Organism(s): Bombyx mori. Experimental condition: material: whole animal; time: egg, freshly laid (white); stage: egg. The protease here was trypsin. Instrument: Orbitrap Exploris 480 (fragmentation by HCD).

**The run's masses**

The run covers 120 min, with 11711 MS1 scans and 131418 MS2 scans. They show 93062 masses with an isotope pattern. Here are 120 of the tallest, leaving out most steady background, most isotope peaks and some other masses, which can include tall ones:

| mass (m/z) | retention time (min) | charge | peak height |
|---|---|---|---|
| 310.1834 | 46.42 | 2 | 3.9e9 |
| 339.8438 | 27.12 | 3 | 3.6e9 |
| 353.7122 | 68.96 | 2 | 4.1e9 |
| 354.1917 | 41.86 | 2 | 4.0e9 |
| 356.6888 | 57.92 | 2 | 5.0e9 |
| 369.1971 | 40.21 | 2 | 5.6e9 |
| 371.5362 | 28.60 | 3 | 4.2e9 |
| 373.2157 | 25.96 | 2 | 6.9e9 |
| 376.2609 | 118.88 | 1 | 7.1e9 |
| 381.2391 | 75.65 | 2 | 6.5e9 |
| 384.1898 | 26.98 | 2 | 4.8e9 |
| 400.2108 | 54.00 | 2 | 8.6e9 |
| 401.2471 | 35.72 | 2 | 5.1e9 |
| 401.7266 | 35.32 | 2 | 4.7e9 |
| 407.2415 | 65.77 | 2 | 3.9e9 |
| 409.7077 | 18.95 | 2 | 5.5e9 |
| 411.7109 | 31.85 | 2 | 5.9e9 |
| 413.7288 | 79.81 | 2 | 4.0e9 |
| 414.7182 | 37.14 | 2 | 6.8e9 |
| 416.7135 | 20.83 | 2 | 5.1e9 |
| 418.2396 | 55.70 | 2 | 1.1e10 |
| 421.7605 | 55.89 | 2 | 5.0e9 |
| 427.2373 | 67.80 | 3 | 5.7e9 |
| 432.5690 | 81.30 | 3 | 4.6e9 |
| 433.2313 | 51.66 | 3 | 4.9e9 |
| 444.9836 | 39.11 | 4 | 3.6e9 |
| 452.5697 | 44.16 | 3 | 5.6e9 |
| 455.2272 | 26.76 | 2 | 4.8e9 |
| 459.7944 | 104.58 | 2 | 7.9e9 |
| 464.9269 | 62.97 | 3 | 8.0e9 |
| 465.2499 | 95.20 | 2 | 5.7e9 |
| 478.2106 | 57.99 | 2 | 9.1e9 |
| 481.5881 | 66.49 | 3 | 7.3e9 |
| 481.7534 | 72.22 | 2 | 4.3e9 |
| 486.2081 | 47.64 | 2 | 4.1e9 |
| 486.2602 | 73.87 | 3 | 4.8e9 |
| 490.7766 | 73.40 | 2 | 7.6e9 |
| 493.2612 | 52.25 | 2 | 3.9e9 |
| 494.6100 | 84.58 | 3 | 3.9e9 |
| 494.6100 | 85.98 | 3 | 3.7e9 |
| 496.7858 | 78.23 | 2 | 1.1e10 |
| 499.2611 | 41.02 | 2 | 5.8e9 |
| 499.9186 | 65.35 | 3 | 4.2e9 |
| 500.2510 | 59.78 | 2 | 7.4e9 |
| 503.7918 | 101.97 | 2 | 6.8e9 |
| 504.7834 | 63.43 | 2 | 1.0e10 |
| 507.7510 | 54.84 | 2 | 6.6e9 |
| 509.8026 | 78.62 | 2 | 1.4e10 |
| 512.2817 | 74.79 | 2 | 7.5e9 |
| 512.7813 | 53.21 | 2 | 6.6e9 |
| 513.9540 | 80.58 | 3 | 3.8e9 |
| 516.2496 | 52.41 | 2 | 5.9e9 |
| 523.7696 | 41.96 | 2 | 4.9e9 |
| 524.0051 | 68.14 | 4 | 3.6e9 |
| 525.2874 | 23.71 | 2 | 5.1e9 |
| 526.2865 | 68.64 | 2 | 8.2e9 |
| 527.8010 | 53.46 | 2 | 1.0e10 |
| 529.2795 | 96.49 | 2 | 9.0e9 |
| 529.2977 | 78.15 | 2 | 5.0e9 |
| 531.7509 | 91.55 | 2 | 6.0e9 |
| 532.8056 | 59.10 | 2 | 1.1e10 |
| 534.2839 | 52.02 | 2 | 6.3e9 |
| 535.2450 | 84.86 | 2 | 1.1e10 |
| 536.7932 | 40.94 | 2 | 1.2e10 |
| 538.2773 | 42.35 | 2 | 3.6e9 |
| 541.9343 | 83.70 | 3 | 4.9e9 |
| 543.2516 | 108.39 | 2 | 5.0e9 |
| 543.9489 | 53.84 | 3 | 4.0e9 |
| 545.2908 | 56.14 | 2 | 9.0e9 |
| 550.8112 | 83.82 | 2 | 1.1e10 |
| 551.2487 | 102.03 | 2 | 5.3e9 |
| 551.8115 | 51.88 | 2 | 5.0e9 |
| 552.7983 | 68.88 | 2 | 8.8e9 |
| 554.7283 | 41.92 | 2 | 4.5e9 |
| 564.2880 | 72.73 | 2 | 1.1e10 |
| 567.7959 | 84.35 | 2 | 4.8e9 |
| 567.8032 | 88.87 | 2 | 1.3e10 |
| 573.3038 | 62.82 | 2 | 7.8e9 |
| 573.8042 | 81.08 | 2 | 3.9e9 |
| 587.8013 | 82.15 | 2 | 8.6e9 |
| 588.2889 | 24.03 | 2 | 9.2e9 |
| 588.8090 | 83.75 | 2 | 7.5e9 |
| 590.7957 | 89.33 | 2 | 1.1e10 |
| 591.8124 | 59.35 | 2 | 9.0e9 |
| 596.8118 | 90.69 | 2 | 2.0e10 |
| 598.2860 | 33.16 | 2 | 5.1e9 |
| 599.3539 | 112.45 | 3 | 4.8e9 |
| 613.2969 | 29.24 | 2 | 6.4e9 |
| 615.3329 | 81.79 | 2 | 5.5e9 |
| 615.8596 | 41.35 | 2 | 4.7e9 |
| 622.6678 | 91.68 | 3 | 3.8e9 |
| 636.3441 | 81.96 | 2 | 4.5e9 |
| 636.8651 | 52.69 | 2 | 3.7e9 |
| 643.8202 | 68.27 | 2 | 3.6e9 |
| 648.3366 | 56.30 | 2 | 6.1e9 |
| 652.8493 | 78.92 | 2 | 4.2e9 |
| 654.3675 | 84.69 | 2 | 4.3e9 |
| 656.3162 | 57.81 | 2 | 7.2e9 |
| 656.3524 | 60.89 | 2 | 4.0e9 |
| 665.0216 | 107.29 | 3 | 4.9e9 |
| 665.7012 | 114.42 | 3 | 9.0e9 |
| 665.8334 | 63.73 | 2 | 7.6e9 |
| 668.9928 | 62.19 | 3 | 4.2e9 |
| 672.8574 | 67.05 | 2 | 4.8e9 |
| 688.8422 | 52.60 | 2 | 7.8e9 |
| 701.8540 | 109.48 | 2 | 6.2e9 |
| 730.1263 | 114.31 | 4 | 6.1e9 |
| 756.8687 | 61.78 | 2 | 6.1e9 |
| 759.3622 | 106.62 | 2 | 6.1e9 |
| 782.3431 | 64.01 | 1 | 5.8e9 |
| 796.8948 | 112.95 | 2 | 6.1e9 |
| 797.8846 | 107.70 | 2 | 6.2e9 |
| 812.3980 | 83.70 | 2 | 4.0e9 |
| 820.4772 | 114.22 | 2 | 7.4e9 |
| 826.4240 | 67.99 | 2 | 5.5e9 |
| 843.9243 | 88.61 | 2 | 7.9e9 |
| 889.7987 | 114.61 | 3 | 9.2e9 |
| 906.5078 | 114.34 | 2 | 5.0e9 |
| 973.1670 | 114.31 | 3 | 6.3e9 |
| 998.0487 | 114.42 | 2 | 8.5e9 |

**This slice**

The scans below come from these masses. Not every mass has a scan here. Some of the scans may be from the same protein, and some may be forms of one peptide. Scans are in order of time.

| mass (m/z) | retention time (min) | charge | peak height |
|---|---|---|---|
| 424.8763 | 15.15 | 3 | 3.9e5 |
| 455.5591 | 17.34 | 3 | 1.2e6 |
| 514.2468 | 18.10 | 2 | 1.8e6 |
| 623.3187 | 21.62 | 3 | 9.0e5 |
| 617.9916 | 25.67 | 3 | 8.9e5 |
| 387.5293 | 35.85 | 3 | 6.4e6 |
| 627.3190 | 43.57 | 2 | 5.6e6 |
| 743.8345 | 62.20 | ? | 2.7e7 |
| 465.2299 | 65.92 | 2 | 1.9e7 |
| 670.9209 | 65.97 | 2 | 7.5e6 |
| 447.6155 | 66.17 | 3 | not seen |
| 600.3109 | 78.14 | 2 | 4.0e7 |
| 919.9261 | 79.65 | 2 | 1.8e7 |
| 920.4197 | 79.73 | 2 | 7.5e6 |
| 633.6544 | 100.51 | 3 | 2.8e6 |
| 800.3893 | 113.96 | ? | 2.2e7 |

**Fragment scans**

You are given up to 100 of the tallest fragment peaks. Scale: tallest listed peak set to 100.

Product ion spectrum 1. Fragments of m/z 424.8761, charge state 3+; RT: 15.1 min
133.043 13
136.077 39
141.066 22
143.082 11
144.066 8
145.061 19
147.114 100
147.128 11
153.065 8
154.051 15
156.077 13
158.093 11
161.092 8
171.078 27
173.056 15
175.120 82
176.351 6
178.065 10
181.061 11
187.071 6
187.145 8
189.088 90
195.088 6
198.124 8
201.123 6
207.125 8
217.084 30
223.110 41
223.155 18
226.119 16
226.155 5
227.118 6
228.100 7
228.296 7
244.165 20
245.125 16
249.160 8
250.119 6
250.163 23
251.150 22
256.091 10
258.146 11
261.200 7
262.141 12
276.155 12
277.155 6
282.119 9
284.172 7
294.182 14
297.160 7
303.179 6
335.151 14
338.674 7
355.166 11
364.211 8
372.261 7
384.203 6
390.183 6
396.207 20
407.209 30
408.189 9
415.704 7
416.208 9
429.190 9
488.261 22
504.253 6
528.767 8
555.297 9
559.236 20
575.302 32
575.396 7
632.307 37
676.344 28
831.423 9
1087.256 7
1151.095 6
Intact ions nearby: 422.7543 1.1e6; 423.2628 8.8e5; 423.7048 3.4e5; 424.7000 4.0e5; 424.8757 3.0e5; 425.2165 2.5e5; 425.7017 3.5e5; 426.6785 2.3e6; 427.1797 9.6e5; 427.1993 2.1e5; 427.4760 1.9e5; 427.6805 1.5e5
Labelled peaks: 147.114 y1 | 244.165 y2 | 372.261 y3 | 831.423 y7 | 416.208 y7(2+) | 528.767 y9(2+) | 217.084 b2 | 226.155 y2-H2O | 407.209 y7-H2O(2+) | 189.088 a2
Suggested sequence: SEPQENTDKPK
Confidence in the match: probable, 95%

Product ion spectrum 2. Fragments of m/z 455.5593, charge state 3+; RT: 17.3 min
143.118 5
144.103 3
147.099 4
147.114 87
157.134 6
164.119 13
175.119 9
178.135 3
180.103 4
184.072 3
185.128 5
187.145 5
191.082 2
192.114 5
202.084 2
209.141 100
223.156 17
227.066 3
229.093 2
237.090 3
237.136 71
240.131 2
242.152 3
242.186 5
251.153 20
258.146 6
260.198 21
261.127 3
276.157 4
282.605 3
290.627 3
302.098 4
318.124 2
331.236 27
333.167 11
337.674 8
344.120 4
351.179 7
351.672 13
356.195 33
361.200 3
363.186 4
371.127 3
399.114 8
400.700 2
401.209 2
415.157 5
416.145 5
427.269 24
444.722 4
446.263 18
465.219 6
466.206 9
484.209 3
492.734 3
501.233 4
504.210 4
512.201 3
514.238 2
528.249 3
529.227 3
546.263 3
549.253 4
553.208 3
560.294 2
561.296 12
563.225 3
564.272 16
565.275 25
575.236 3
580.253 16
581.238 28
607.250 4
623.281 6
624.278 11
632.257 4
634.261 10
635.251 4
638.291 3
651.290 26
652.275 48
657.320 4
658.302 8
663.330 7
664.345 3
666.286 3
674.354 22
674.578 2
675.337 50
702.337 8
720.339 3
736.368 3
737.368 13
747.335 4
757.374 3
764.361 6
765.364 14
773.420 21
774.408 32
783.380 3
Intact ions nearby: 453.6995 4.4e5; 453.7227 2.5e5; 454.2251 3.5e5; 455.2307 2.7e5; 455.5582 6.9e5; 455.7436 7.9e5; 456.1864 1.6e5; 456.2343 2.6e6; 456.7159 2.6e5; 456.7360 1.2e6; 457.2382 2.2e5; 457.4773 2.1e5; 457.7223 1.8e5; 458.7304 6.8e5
Labelled peaks: 147.114 y1 | 276.157 y2 | 363.186 y3 | 564.272 y5 | 663.330 y6 | 400.700 y7(2+) | 251.153 b2 | 565.275 b5 | 702.337 b6 | 351.672 b6(2+) | 401.209 b7(2+) | 444.722 b8(2+) | 258.146 y2-H2O | 546.263 y5-H2O | 549.253 y10-NH3(2+) | 361.200 b3-H2O | 492.734 b9-H2O(2+) | 223.156 a2
Suggested sequence: HLQADHVSNSEK
Confidence in the match: secure, 99%
Likely interfering peptide: HVNNDALK, 2+, precursor 455.74. Ions: 237.136 b2 | 260.198 y2 | 331.236 y3 | 351.179 b3 | 446.263 y4 | 580.253 b5 | 651.290 b6 | 674.354 y6 | 773.420 y7

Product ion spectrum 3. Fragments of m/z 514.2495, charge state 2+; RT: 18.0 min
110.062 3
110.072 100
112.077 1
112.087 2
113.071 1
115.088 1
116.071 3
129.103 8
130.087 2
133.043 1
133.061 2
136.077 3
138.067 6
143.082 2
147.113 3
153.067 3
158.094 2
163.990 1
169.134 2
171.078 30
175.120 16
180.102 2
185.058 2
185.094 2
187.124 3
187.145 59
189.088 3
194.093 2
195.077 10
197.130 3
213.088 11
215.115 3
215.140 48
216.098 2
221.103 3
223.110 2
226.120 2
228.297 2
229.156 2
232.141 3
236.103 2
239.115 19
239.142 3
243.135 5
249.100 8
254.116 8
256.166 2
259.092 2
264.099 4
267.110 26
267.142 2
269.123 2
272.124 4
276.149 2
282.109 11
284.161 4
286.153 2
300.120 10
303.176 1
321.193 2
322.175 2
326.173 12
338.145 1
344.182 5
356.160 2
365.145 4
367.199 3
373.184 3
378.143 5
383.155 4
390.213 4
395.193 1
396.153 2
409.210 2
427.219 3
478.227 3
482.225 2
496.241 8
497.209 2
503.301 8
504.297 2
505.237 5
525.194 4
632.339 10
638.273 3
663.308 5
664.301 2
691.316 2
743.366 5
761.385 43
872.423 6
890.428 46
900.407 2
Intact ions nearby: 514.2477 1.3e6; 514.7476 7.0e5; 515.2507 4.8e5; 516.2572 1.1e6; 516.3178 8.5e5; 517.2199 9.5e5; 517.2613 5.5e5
Labelled peaks: 175.120 y1 | 303.176 y2 | 390.213 y3 | 503.301 y4 | 632.339 y5 | 761.385 y6 | 890.428 y7 | 267.110 b2 | 396.153 b3 | 525.194 b4 | 638.273 b5 | 158.094 y1-NH3 | 286.153 y2-NH3 | 373.184 y3-NH3 | 743.366 y6-H2O | 872.423 y7-H2O | 249.100 b2-H2O | 378.143 b3-H2O | 239.115 a2 | 505.237 parent-H2O(2+) | 215.140 int EL-CO | 216.098 int SQ | 243.135 int EL | 259.092 int EE | 110.072 imm(H) | 112.087 imm(R-NH3)
Suggested sequence: HEEELSQR
Confidence in the match: probable, 90%

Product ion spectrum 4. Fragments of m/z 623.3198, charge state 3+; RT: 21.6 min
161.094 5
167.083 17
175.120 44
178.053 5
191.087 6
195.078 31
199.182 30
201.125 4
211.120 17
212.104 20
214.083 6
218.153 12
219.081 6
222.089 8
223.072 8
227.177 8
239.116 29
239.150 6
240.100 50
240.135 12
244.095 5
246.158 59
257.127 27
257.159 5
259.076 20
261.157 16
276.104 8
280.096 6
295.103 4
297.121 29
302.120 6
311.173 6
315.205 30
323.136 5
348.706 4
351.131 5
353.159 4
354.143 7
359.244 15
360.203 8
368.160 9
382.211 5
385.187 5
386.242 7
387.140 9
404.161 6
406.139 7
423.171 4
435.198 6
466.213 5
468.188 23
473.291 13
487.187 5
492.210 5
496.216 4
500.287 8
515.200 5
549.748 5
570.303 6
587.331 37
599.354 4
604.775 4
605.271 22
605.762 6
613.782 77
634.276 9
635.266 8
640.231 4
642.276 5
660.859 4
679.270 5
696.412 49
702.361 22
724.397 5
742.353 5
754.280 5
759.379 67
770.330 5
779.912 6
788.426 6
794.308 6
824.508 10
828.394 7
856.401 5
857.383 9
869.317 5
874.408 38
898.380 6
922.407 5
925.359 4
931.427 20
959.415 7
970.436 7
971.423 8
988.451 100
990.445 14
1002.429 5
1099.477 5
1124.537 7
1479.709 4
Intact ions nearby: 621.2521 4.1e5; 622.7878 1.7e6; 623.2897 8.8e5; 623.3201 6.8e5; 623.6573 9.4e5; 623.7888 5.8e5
Labelled peaks: 218.153 y2 | 315.205 y3 | 386.242 y4 | 500.287 y5 | 599.354 y6 | 696.412 y7 | 348.706 y7(2+) | 824.508 y8 | 276.104 b2 | 404.161 b3 | 201.125 y2-NH3 | 724.397 y13-NH3(2+) | 788.426 y14-NH3(2+) | 212.104 b2-CH4SO | 259.076 b2-NH3 | 387.140 b3-NH3 | 515.200 b4-NH3 | 642.276 b5-H2O | 770.330 b6-H2O | 898.380 b7-H2O
Suggested sequence: QM[Oxidation]QQQQQQKPVNAPAK
Confidence in the match: probable, 90%

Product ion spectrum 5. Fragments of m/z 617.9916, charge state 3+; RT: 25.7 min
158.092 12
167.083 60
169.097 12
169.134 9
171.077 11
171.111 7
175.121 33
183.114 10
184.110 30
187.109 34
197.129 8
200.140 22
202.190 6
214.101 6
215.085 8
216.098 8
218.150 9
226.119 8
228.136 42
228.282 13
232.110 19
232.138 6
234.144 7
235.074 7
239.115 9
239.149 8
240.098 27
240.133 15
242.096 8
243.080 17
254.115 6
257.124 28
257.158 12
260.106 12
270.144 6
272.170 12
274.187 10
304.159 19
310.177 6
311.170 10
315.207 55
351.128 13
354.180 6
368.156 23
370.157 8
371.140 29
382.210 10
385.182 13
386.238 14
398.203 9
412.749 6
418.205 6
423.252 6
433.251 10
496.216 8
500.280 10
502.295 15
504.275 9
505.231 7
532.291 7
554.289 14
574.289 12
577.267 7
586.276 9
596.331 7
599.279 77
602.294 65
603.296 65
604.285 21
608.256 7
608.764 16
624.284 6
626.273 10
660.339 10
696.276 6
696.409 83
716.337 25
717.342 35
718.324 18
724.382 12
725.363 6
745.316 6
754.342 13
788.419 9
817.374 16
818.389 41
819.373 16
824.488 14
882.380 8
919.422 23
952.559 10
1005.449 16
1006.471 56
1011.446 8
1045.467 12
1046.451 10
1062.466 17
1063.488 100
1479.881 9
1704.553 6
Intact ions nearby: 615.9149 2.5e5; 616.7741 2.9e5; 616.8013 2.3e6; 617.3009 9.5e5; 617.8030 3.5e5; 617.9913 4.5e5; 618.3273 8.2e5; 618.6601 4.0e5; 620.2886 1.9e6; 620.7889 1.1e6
Against scan 4, this peptide measures about 15.98 Da lighter. Recurring here: scan 4's y2, y3, y4, y5 and y7.
Labelled peaks: 218.150 y2 | 315.207 y3 | 386.238 y4 | 500.280 y5 | 696.409 y7 | 824.488 y8 | 412.749 y8(2+) | 952.559 y9 | 260.106 b2 | 200.140 y2-H2O | 532.291 y10-NH3(2+) | 596.331 y11-NH3(2+) | 724.382 y13-NH3(2+) | 788.419 y14-NH3(2+) | 242.096 b2-H2O | 243.080 b2-NH3 | 370.157 b3-H2O | 371.140 b3-NH3 | 626.273 b5-H2O | 754.342 b6-H2O | 882.380 b7-H2O | 1011.446 b8-NH3 | 725.363 b12-NH3(2+) | 232.110 a2 | 240.133 int APA | 311.170 int PVN | 382.210 int PVNA | 385.182 int QQQ
Suggested sequence: QMQQQQQQKPVNAPAK
Confidence in the match: secure, 99%

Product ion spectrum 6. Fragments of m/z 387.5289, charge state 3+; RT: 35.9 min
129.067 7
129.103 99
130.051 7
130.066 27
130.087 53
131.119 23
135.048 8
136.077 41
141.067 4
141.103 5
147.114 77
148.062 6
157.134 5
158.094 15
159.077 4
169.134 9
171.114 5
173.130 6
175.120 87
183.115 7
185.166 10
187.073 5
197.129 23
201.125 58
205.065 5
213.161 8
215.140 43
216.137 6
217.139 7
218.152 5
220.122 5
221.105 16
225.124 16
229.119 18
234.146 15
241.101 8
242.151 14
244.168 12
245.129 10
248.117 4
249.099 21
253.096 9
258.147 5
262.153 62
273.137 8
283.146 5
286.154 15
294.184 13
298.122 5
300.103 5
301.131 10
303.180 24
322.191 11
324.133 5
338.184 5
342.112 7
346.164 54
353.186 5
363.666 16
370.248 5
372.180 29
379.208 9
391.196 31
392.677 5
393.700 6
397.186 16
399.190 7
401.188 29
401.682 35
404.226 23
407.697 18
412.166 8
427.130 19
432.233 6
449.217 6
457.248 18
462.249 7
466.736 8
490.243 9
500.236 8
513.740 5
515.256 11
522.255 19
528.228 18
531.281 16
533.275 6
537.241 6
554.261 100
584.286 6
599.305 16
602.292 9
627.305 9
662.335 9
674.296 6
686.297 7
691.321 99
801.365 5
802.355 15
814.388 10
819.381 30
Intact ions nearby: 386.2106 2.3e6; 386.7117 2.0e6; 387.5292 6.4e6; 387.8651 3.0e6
Labelled peaks: 175.120 y1 | 262.153 y2 | 391.196 y3 | 554.261 y4 | 691.321 y5 | 346.164 y5(2+) | 819.381 y6 | 466.736 y7(2+) | 229.119 b2 | 158.094 y1-NH3 | 245.129 y2-NH3 | 674.296 y5-NH3 | 801.365 y6-H2O | 802.355 y6-NH3 | 401.188 y6-H2O(2+) | 401.682 y6-NH3(2+) | 522.255 y8-H2O(2+) | 201.125 a2 | 242.151 int LQ | 273.137 int HY-CO | 301.131 int HY | 136.077 imm(Y)
Suggested sequence: VELQHYESR
Confidence in the match: secure, 99%

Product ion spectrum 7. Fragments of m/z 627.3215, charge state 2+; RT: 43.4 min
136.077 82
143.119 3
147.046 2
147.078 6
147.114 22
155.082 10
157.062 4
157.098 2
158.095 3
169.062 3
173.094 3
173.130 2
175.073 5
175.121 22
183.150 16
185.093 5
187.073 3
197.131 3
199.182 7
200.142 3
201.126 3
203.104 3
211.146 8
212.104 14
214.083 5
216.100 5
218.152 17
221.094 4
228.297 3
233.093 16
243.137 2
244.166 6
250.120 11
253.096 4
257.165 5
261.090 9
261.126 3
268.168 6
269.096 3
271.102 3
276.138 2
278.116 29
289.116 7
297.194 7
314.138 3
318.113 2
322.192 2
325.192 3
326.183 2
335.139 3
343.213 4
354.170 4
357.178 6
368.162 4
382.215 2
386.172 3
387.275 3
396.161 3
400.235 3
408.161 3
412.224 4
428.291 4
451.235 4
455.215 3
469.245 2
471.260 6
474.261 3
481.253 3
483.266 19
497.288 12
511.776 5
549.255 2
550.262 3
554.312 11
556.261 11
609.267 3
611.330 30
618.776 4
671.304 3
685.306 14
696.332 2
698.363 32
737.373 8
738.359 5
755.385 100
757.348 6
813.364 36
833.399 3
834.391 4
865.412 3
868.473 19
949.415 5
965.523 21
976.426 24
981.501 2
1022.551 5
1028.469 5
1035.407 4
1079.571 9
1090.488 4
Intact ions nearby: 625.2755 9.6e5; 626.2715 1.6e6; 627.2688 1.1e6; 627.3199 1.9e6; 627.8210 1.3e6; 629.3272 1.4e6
Labelled peaks: 175.121 y1 | 343.213 y3 | 400.235 y4 | 497.288 y5 | 554.312 y6 | 611.330 y7 | 698.363 y8 | 755.385 y9 | 868.473 y10 | 965.523 y11 | 483.266 y11(2+) | 1022.551 y12 | 511.776 y12(2+) | 1079.571 y13 | 175.073 b2 | 289.116 b4 | 386.172 b5 | 757.348 b10 | 158.095 y1-NH3 | 326.183 y3-NH3 | 737.373 y9-H2O | 738.359 y9-NH3 | 474.261 y11-H2O(2+) | 157.062 b2-H2O | 214.083 b3-H2O | 271.102 b4-H2O | 368.162 b5-H2O | 147.078 a2 | 155.082 int GP | 183.150 int PL-CO | 211.146 int PL | 212.104 int GGP | 268.168 int GPL | 325.192 int GGPL | 412.224 int PLGSG | 469.245 int PLGSGG
Suggested sequence: SSGGPLGSGGPGPAR
Confidence in the match: secure, 99%

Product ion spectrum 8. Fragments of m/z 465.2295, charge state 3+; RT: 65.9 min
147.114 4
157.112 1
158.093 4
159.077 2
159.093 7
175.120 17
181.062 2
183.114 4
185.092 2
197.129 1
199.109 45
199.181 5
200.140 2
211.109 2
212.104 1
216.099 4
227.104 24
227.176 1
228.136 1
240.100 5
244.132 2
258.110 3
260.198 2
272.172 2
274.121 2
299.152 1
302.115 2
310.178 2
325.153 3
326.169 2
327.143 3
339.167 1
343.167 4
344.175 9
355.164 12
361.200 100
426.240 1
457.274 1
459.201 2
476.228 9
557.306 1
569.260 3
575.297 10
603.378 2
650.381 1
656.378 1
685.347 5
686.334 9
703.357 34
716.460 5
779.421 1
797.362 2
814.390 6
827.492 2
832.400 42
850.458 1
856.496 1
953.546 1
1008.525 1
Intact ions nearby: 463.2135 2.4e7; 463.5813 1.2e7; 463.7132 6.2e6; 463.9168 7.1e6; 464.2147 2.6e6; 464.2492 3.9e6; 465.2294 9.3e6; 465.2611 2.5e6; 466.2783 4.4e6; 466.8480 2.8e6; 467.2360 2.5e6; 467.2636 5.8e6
Labelled peaks: none
Suggested sequence: unknown

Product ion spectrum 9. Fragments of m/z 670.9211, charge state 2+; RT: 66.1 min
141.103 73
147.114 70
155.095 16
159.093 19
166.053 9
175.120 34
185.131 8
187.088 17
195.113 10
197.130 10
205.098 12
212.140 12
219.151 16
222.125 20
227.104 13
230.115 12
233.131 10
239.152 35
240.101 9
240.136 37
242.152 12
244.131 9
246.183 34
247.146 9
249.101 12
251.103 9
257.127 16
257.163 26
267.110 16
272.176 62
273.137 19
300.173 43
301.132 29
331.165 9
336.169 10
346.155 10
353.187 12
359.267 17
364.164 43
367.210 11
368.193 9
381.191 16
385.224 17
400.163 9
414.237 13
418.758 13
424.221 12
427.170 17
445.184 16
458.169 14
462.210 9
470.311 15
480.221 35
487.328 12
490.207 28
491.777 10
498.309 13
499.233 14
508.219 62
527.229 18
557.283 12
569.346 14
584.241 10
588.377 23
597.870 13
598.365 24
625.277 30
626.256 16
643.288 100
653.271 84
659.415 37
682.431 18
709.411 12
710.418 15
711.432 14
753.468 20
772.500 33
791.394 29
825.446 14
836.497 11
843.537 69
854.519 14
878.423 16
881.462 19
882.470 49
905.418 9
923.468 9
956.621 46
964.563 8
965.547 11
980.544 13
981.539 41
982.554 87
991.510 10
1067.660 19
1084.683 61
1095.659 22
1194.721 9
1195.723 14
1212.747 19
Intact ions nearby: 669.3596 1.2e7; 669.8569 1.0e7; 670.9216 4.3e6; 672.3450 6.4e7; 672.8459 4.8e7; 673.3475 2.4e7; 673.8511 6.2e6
Labelled peaks: 147.114 y1 | 246.183 y2 | 359.267 y3 | 487.328 y4 | 588.377 y5 | 659.415 y6 | 772.500 y7 | 843.537 y8 | 956.621 y9 | 1084.683 y10 | 1212.747 y11 | 257.163 b2 | 385.224 b3 | 498.309 b4 | 569.346 b5 | 682.431 b6 | 753.468 b7 | 854.519 b8 | 1095.659 b10 | 1194.721 b11 | 597.870 b11(2+) | 1067.660 y10-NH3 | 1195.723 y11-NH3 | 598.365 y11-NH3(2+) | 239.152 b2-H2O | 240.136 b2-NH3 | 367.210 b3-H2O | 368.193 b3-NH3 | 418.758 b8-H2O(2+) | 964.563 b9-H2O | 965.547 b9-NH3 | 470.311 a4 | 414.237 int LATQ
Suggested sequence: KQQIALATQLVK
Confidence in the match: secure, 99%

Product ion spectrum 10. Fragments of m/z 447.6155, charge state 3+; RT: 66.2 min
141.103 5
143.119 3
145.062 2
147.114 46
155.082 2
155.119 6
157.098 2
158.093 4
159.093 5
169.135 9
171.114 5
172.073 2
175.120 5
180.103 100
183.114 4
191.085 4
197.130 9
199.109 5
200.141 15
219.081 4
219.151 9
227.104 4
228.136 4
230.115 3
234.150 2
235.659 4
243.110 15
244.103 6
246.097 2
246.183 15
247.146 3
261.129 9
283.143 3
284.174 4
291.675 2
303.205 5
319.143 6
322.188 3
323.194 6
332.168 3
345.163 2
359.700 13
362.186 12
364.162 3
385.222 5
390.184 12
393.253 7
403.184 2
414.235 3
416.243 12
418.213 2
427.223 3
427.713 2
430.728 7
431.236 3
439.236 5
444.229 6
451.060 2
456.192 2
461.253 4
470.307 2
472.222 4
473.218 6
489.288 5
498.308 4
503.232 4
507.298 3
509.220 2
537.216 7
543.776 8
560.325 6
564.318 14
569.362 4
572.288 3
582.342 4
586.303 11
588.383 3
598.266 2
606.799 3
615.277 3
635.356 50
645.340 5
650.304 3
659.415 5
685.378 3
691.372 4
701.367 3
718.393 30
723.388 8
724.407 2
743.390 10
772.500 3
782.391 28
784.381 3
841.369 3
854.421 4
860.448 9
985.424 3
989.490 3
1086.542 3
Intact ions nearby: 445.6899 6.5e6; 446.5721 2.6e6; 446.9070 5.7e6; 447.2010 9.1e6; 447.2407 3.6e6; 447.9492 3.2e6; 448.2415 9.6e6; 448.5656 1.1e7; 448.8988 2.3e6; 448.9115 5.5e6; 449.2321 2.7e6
The same neutral mass as scan 9, at another charge and at about the same time. Recurring here: that scan's b3, b4, y1, y2, y5, y6 and y7.
Labelled peaks: 147.114 y1 | 246.183 y2 | 588.383 y5 | 659.415 y6 | 772.500 y7 | 385.222 b3 | 498.308 b4 | 470.307 y4-NH3
Suggested sequence: KQQIALATQLVK
Confidence in the match: probable, 90%

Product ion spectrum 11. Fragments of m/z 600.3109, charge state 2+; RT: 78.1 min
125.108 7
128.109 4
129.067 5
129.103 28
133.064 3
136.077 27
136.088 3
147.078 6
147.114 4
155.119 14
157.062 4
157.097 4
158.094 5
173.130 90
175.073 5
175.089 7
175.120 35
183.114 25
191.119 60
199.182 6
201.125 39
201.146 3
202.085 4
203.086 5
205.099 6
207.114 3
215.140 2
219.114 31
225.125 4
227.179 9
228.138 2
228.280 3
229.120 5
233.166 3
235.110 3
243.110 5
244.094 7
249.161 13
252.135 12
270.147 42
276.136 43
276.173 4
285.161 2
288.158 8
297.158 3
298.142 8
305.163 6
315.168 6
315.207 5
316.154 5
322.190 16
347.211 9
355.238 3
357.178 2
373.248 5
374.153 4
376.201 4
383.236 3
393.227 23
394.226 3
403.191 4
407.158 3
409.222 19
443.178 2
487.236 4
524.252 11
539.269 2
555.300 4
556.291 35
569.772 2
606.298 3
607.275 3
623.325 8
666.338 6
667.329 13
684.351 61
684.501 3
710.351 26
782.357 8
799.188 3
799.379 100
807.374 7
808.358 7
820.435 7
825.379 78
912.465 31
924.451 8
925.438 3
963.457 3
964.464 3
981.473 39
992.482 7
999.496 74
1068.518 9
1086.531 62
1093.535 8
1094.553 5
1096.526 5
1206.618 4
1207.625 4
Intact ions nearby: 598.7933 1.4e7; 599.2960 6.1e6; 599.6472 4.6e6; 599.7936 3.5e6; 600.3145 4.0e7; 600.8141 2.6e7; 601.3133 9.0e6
Labelled peaks: 175.120 y1 | 322.190 y2 | 393.227 y3 | 556.291 y4 | 684.351 y5 | 799.379 y6 | 912.465 y7 | 999.496 y8 | 1086.531 y9 | 201.125 b2 | 288.158 b3 | 158.094 y1-NH3 | 305.163 y2-NH3 | 376.201 y3-NH3 | 539.269 y4-NH3 | 667.329 y5-NH3 | 782.357 y6-NH3 | 1068.518 y9-H2O | 183.114 b2-H2O | 270.147 b3-H2O | 383.236 b4-H2O | 173.130 a2 | 147.078 int SS-CO | 157.062 int SS-H2O | 175.073 int SS | 191.119 int AF-CO | 207.114 int YA-CO | 219.114 int AF | 229.120 int LD | 235.110 int YA | 244.094 int DQ | 298.142 int SLD-H2O | 316.154 int SLD | 357.178 int LDQ | 407.158 int DQY | 136.077 imm(Y)
Suggested sequence: LSSLDQYAFR
Confidence in the match: secure, 99%

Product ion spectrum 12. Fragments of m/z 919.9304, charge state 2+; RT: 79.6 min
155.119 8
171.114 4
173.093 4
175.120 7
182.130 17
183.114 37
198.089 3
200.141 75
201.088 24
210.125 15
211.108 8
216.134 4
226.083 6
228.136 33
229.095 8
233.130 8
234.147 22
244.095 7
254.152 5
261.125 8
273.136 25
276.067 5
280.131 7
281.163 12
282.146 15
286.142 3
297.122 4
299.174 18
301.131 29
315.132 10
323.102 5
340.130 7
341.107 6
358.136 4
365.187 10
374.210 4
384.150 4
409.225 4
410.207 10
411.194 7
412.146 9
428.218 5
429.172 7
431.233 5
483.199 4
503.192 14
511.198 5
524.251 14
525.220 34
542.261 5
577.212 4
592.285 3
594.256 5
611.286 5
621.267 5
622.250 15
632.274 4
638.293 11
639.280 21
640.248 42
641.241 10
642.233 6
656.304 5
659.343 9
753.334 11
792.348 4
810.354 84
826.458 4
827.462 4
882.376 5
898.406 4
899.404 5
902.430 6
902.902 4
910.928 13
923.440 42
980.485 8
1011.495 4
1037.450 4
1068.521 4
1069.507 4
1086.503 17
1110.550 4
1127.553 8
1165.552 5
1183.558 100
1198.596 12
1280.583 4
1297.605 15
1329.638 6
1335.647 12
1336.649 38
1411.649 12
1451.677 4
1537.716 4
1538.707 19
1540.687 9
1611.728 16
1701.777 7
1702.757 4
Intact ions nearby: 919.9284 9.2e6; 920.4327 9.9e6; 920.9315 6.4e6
Labelled peaks: 234.147 y2 | 365.187 y3 | 525.220 y4 | 640.248 y5 | 753.334 y6 | 810.354 y7 | 923.440 y8 | 1086.503 y9 | 1183.558 y10 | 592.285 y10(2+) | 1297.605 y11 | 1411.649 y12 | 1540.687 y13 | 1611.728 y14 | 228.136 b2 | 299.174 b3 | 428.218 b4 | 542.261 b5 | 656.304 b6 | 216.134 y2-H2O | 792.348 y7-H2O | 1165.552 y10-H2O | 1280.583 y11-NH3 | 210.125 b2-H2O | 211.108 b2-NH3 | 281.163 b3-H2O | 282.146 b3-NH3 | 410.207 b4-H2O | 411.194 b4-NH3 | 524.251 b5-H2O | 638.293 b6-H2O | 639.280 b6-NH3 | 898.406 b8-H2O | 899.404 b8-NH3 | 1011.495 b9-H2O | 1068.521 b10-H2O | 1069.507 b10-NH3 | 200.141 a2 | 910.928 parent-H2O(2+) | 171.114 int VA | 173.093 int AE-CO | 201.088 int AE | 226.083 int EN-H2O | 229.095 int NN | 233.130 int PY-CO | 244.095 int EN | 261.125 int PY | 276.067 int DC[Carbamidomethyl] | 286.142 int GID | 297.122 int AEN-H2O | 315.132 int AEN | 340.130 int ENN-H2O | 358.136 int ENN | 374.210 int PYL | 431.233 int PYLG | 659.343 int PYLGID
Suggested sequence: QVAENNPYLGIDC[Carbamidomethyl]MSK
Confidence in the match: secure, 99%

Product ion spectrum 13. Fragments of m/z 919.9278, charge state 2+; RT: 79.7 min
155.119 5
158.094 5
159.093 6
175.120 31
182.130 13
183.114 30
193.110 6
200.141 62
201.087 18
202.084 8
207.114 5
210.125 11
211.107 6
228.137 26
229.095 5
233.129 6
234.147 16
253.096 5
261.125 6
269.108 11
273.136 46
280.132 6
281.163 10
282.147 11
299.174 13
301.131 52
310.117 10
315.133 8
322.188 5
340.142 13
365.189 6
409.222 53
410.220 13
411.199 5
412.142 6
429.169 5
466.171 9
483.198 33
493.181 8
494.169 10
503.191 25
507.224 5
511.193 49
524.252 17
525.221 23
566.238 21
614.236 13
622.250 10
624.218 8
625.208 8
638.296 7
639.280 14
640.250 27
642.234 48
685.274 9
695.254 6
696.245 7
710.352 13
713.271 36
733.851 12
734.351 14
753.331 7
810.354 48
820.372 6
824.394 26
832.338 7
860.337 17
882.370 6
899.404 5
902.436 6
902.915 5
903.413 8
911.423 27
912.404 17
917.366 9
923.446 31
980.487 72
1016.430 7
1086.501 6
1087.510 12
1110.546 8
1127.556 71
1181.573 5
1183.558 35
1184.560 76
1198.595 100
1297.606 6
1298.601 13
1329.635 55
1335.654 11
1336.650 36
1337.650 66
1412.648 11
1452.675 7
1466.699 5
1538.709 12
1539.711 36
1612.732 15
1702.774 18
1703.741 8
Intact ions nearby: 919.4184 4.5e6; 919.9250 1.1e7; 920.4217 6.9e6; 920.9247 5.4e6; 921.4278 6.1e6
The same precursor as scan 12 and at about the same time. Recurring here: that scan's y4, y5, y6, y7, y8, y9, y10 and y11.
Labelled peaks: 234.147 y2 | 365.189 y3 | 525.221 y4 | 640.250 y5 | 753.331 y6 | 810.354 y7 | 923.446 y8 | 1086.501 y9 | 1183.558 y10 | 1297.606 y11 | 228.137 b2 | 299.174 b3 | 210.125 b2-H2O | 211.107 b2-NH3 | 281.163 b3-H2O | 282.147 b3-NH3 | 524.252 b5-H2O | 638.296 b6-H2O | 639.280 b6-NH3 | 899.404 b8-NH3 | 200.141 a2 | 911.423 parent-NH3(2+) | 315.133 int AEN
Suggested sequence: QVAENNPYLGIDC[Carbamidomethyl]MSK
Confidence in the match: secure, 99%

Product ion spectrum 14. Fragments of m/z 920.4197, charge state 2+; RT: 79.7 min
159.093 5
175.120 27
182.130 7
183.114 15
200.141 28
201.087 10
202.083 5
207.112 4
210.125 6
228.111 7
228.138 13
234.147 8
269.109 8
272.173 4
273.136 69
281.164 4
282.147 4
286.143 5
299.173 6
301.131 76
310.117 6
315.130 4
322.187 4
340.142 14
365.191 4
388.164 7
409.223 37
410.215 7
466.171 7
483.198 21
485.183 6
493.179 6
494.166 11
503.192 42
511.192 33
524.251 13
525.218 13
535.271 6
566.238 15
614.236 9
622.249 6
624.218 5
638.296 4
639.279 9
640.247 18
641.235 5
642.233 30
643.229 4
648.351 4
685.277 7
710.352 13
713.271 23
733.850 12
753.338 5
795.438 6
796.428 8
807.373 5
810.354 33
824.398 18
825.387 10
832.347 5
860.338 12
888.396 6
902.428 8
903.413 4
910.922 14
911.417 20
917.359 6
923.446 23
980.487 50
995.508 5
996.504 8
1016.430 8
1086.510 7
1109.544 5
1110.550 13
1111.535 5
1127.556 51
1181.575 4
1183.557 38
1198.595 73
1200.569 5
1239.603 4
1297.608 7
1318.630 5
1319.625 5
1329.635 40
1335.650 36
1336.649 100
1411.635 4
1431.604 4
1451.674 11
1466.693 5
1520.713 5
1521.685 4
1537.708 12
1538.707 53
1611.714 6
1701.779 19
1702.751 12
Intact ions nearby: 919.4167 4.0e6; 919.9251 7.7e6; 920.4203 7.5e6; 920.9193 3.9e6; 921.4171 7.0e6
Labelled peaks: 234.147 y2 | 365.191 y3 | 525.218 y4 | 640.247 y5 | 810.354 y7 | 923.446 y8 | 1183.557 y10 | 1297.608 y11 | 1411.635 y12 | 1611.714 y14 | 228.138 b2 | 299.173 b3 | 753.338 b7 | 1086.510 b10 | 210.125 b2-H2O | 281.164 b3-H2O | 282.147 b3-NH3 | 524.251 b5-H2O | 638.296 b6-H2O | 639.279 b6-NH3 | 1181.575 b11-H2O | 200.141 a2 | 910.922 parent-H2O(2+) | 911.417 parent-NH3(2+)
Suggested sequence: QVAENNPYLGIDC[Carbamidomethyl]MSK picked at isotope +1
Confidence in the match: probable, 85%

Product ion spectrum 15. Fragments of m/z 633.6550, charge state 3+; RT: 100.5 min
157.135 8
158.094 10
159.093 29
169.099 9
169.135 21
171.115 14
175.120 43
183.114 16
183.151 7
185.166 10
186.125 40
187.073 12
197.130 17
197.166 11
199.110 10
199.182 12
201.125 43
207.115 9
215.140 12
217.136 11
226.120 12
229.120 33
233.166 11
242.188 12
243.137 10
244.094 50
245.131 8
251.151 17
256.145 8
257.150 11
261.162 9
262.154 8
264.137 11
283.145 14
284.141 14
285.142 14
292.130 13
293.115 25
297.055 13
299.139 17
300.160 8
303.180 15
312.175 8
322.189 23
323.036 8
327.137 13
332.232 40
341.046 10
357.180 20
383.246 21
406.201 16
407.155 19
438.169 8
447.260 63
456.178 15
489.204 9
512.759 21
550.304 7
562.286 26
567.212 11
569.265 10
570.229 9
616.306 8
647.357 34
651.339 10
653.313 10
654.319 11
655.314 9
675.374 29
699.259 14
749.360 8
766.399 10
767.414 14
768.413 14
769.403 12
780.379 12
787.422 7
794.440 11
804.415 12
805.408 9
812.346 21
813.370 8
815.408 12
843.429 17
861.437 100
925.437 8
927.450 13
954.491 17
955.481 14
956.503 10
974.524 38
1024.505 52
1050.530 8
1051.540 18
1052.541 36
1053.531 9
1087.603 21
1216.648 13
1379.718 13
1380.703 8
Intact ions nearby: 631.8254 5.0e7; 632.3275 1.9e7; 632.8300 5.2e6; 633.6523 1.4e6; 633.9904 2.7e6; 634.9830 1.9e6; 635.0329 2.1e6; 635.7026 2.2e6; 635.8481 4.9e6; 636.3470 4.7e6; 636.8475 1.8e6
Labelled peaks: 332.232 y3 | 447.260 y4 | 562.286 y5 | 675.374 y6 | 804.415 y7 | 861.437 y8 | 974.524 y9 | 1087.603 y10 | 1216.648 y11 | 1379.718 y12 | 229.120 b2 | 357.180 b3 | 812.346 b6 | 925.437 b7 | 843.429 y8-H2O | 956.503 y9-H2O | 201.125 a2 | 300.160 int LGE | 406.201 int YEL | 438.169 int YYE-H2O | 456.178 int YYE | 569.265 int YYEL
Suggested sequence: IDQYYELLGELDN[Deamidated]GKK
Confidence in the match: secure, 99%

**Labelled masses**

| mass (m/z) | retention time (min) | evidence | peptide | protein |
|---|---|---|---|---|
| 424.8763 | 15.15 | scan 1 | SEPQENTDKPK | SFPQ |
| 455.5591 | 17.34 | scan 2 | HLQADHVSNSEK | Alpha-2-macroglobulin receptor-associated protein (A0A8R2AG89) |
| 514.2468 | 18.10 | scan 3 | HEEELSQR | SFPQ |
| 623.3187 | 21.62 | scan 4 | QM[Oxidation]QQQQQQKPVNAPAK | SFPQ |
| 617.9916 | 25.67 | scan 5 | QMQQQQQQKPVNAPAK | SFPQ |
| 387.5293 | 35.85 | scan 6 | VELQHYESR | Alpha-2-macroglobulin receptor-associated protein (A0A8R2AG89) |
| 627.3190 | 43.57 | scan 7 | SSGGPLGSGGPGPAR | SFPQ |
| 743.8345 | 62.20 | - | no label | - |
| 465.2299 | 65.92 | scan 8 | no label | - |
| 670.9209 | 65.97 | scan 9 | KQQIALATQLVK | T-complex protein 1 subunit epsilon (A0A8R1WPM8) |
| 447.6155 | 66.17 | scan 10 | KQQIALATQLVK | T-complex protein 1 subunit epsilon (A0A8R1WPM8) |
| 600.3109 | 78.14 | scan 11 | LSSLDQYAFR | T-complex protein 1 subunit epsilon (A0A8R1WPM8) |
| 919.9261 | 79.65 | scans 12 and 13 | QVAENNPYLGIDC[Carbamidomethyl]MSK | T-complex protein 1 subunit epsilon (A0A8R1WPM8) |
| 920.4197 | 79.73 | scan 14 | QVAENNPYLGIDC[Carbamidomethyl]MSK picked at isotope +1 | T-complex protein 1 subunit epsilon (A0A8R1WPM8) |
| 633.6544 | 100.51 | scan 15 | IDQYYELLGELDN[Deamidated]GKK | Alpha-2-macroglobulin receptor-associated protein (A0A8R2AG89) |
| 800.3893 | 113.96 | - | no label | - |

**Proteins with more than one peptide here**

- Scans 1, 3, 4, 5 and 7: 4 peptides of Splicing factor proline-and glutamine-rich (SFPQ, Q0ZAL3). These scans cover residues 122-148, 205-219 and 552-559 of its 641 residues.
- Scans 2, 6 and 15: 3 peptides of Alpha-2-macroglobulin receptor-associated protein (A0A8R2AG89). These scans cover residues 201-216, 306-314 and 320-331 of its 378 residues.
- Scans 9, 10, 11, 12, 13 and 14: 3 peptides of T-complex protein 1 subunit epsilon (101743807, A0A8R1WPM8). These scans cover residues 441-450, 482-497 and 515-526 of its 542 residues.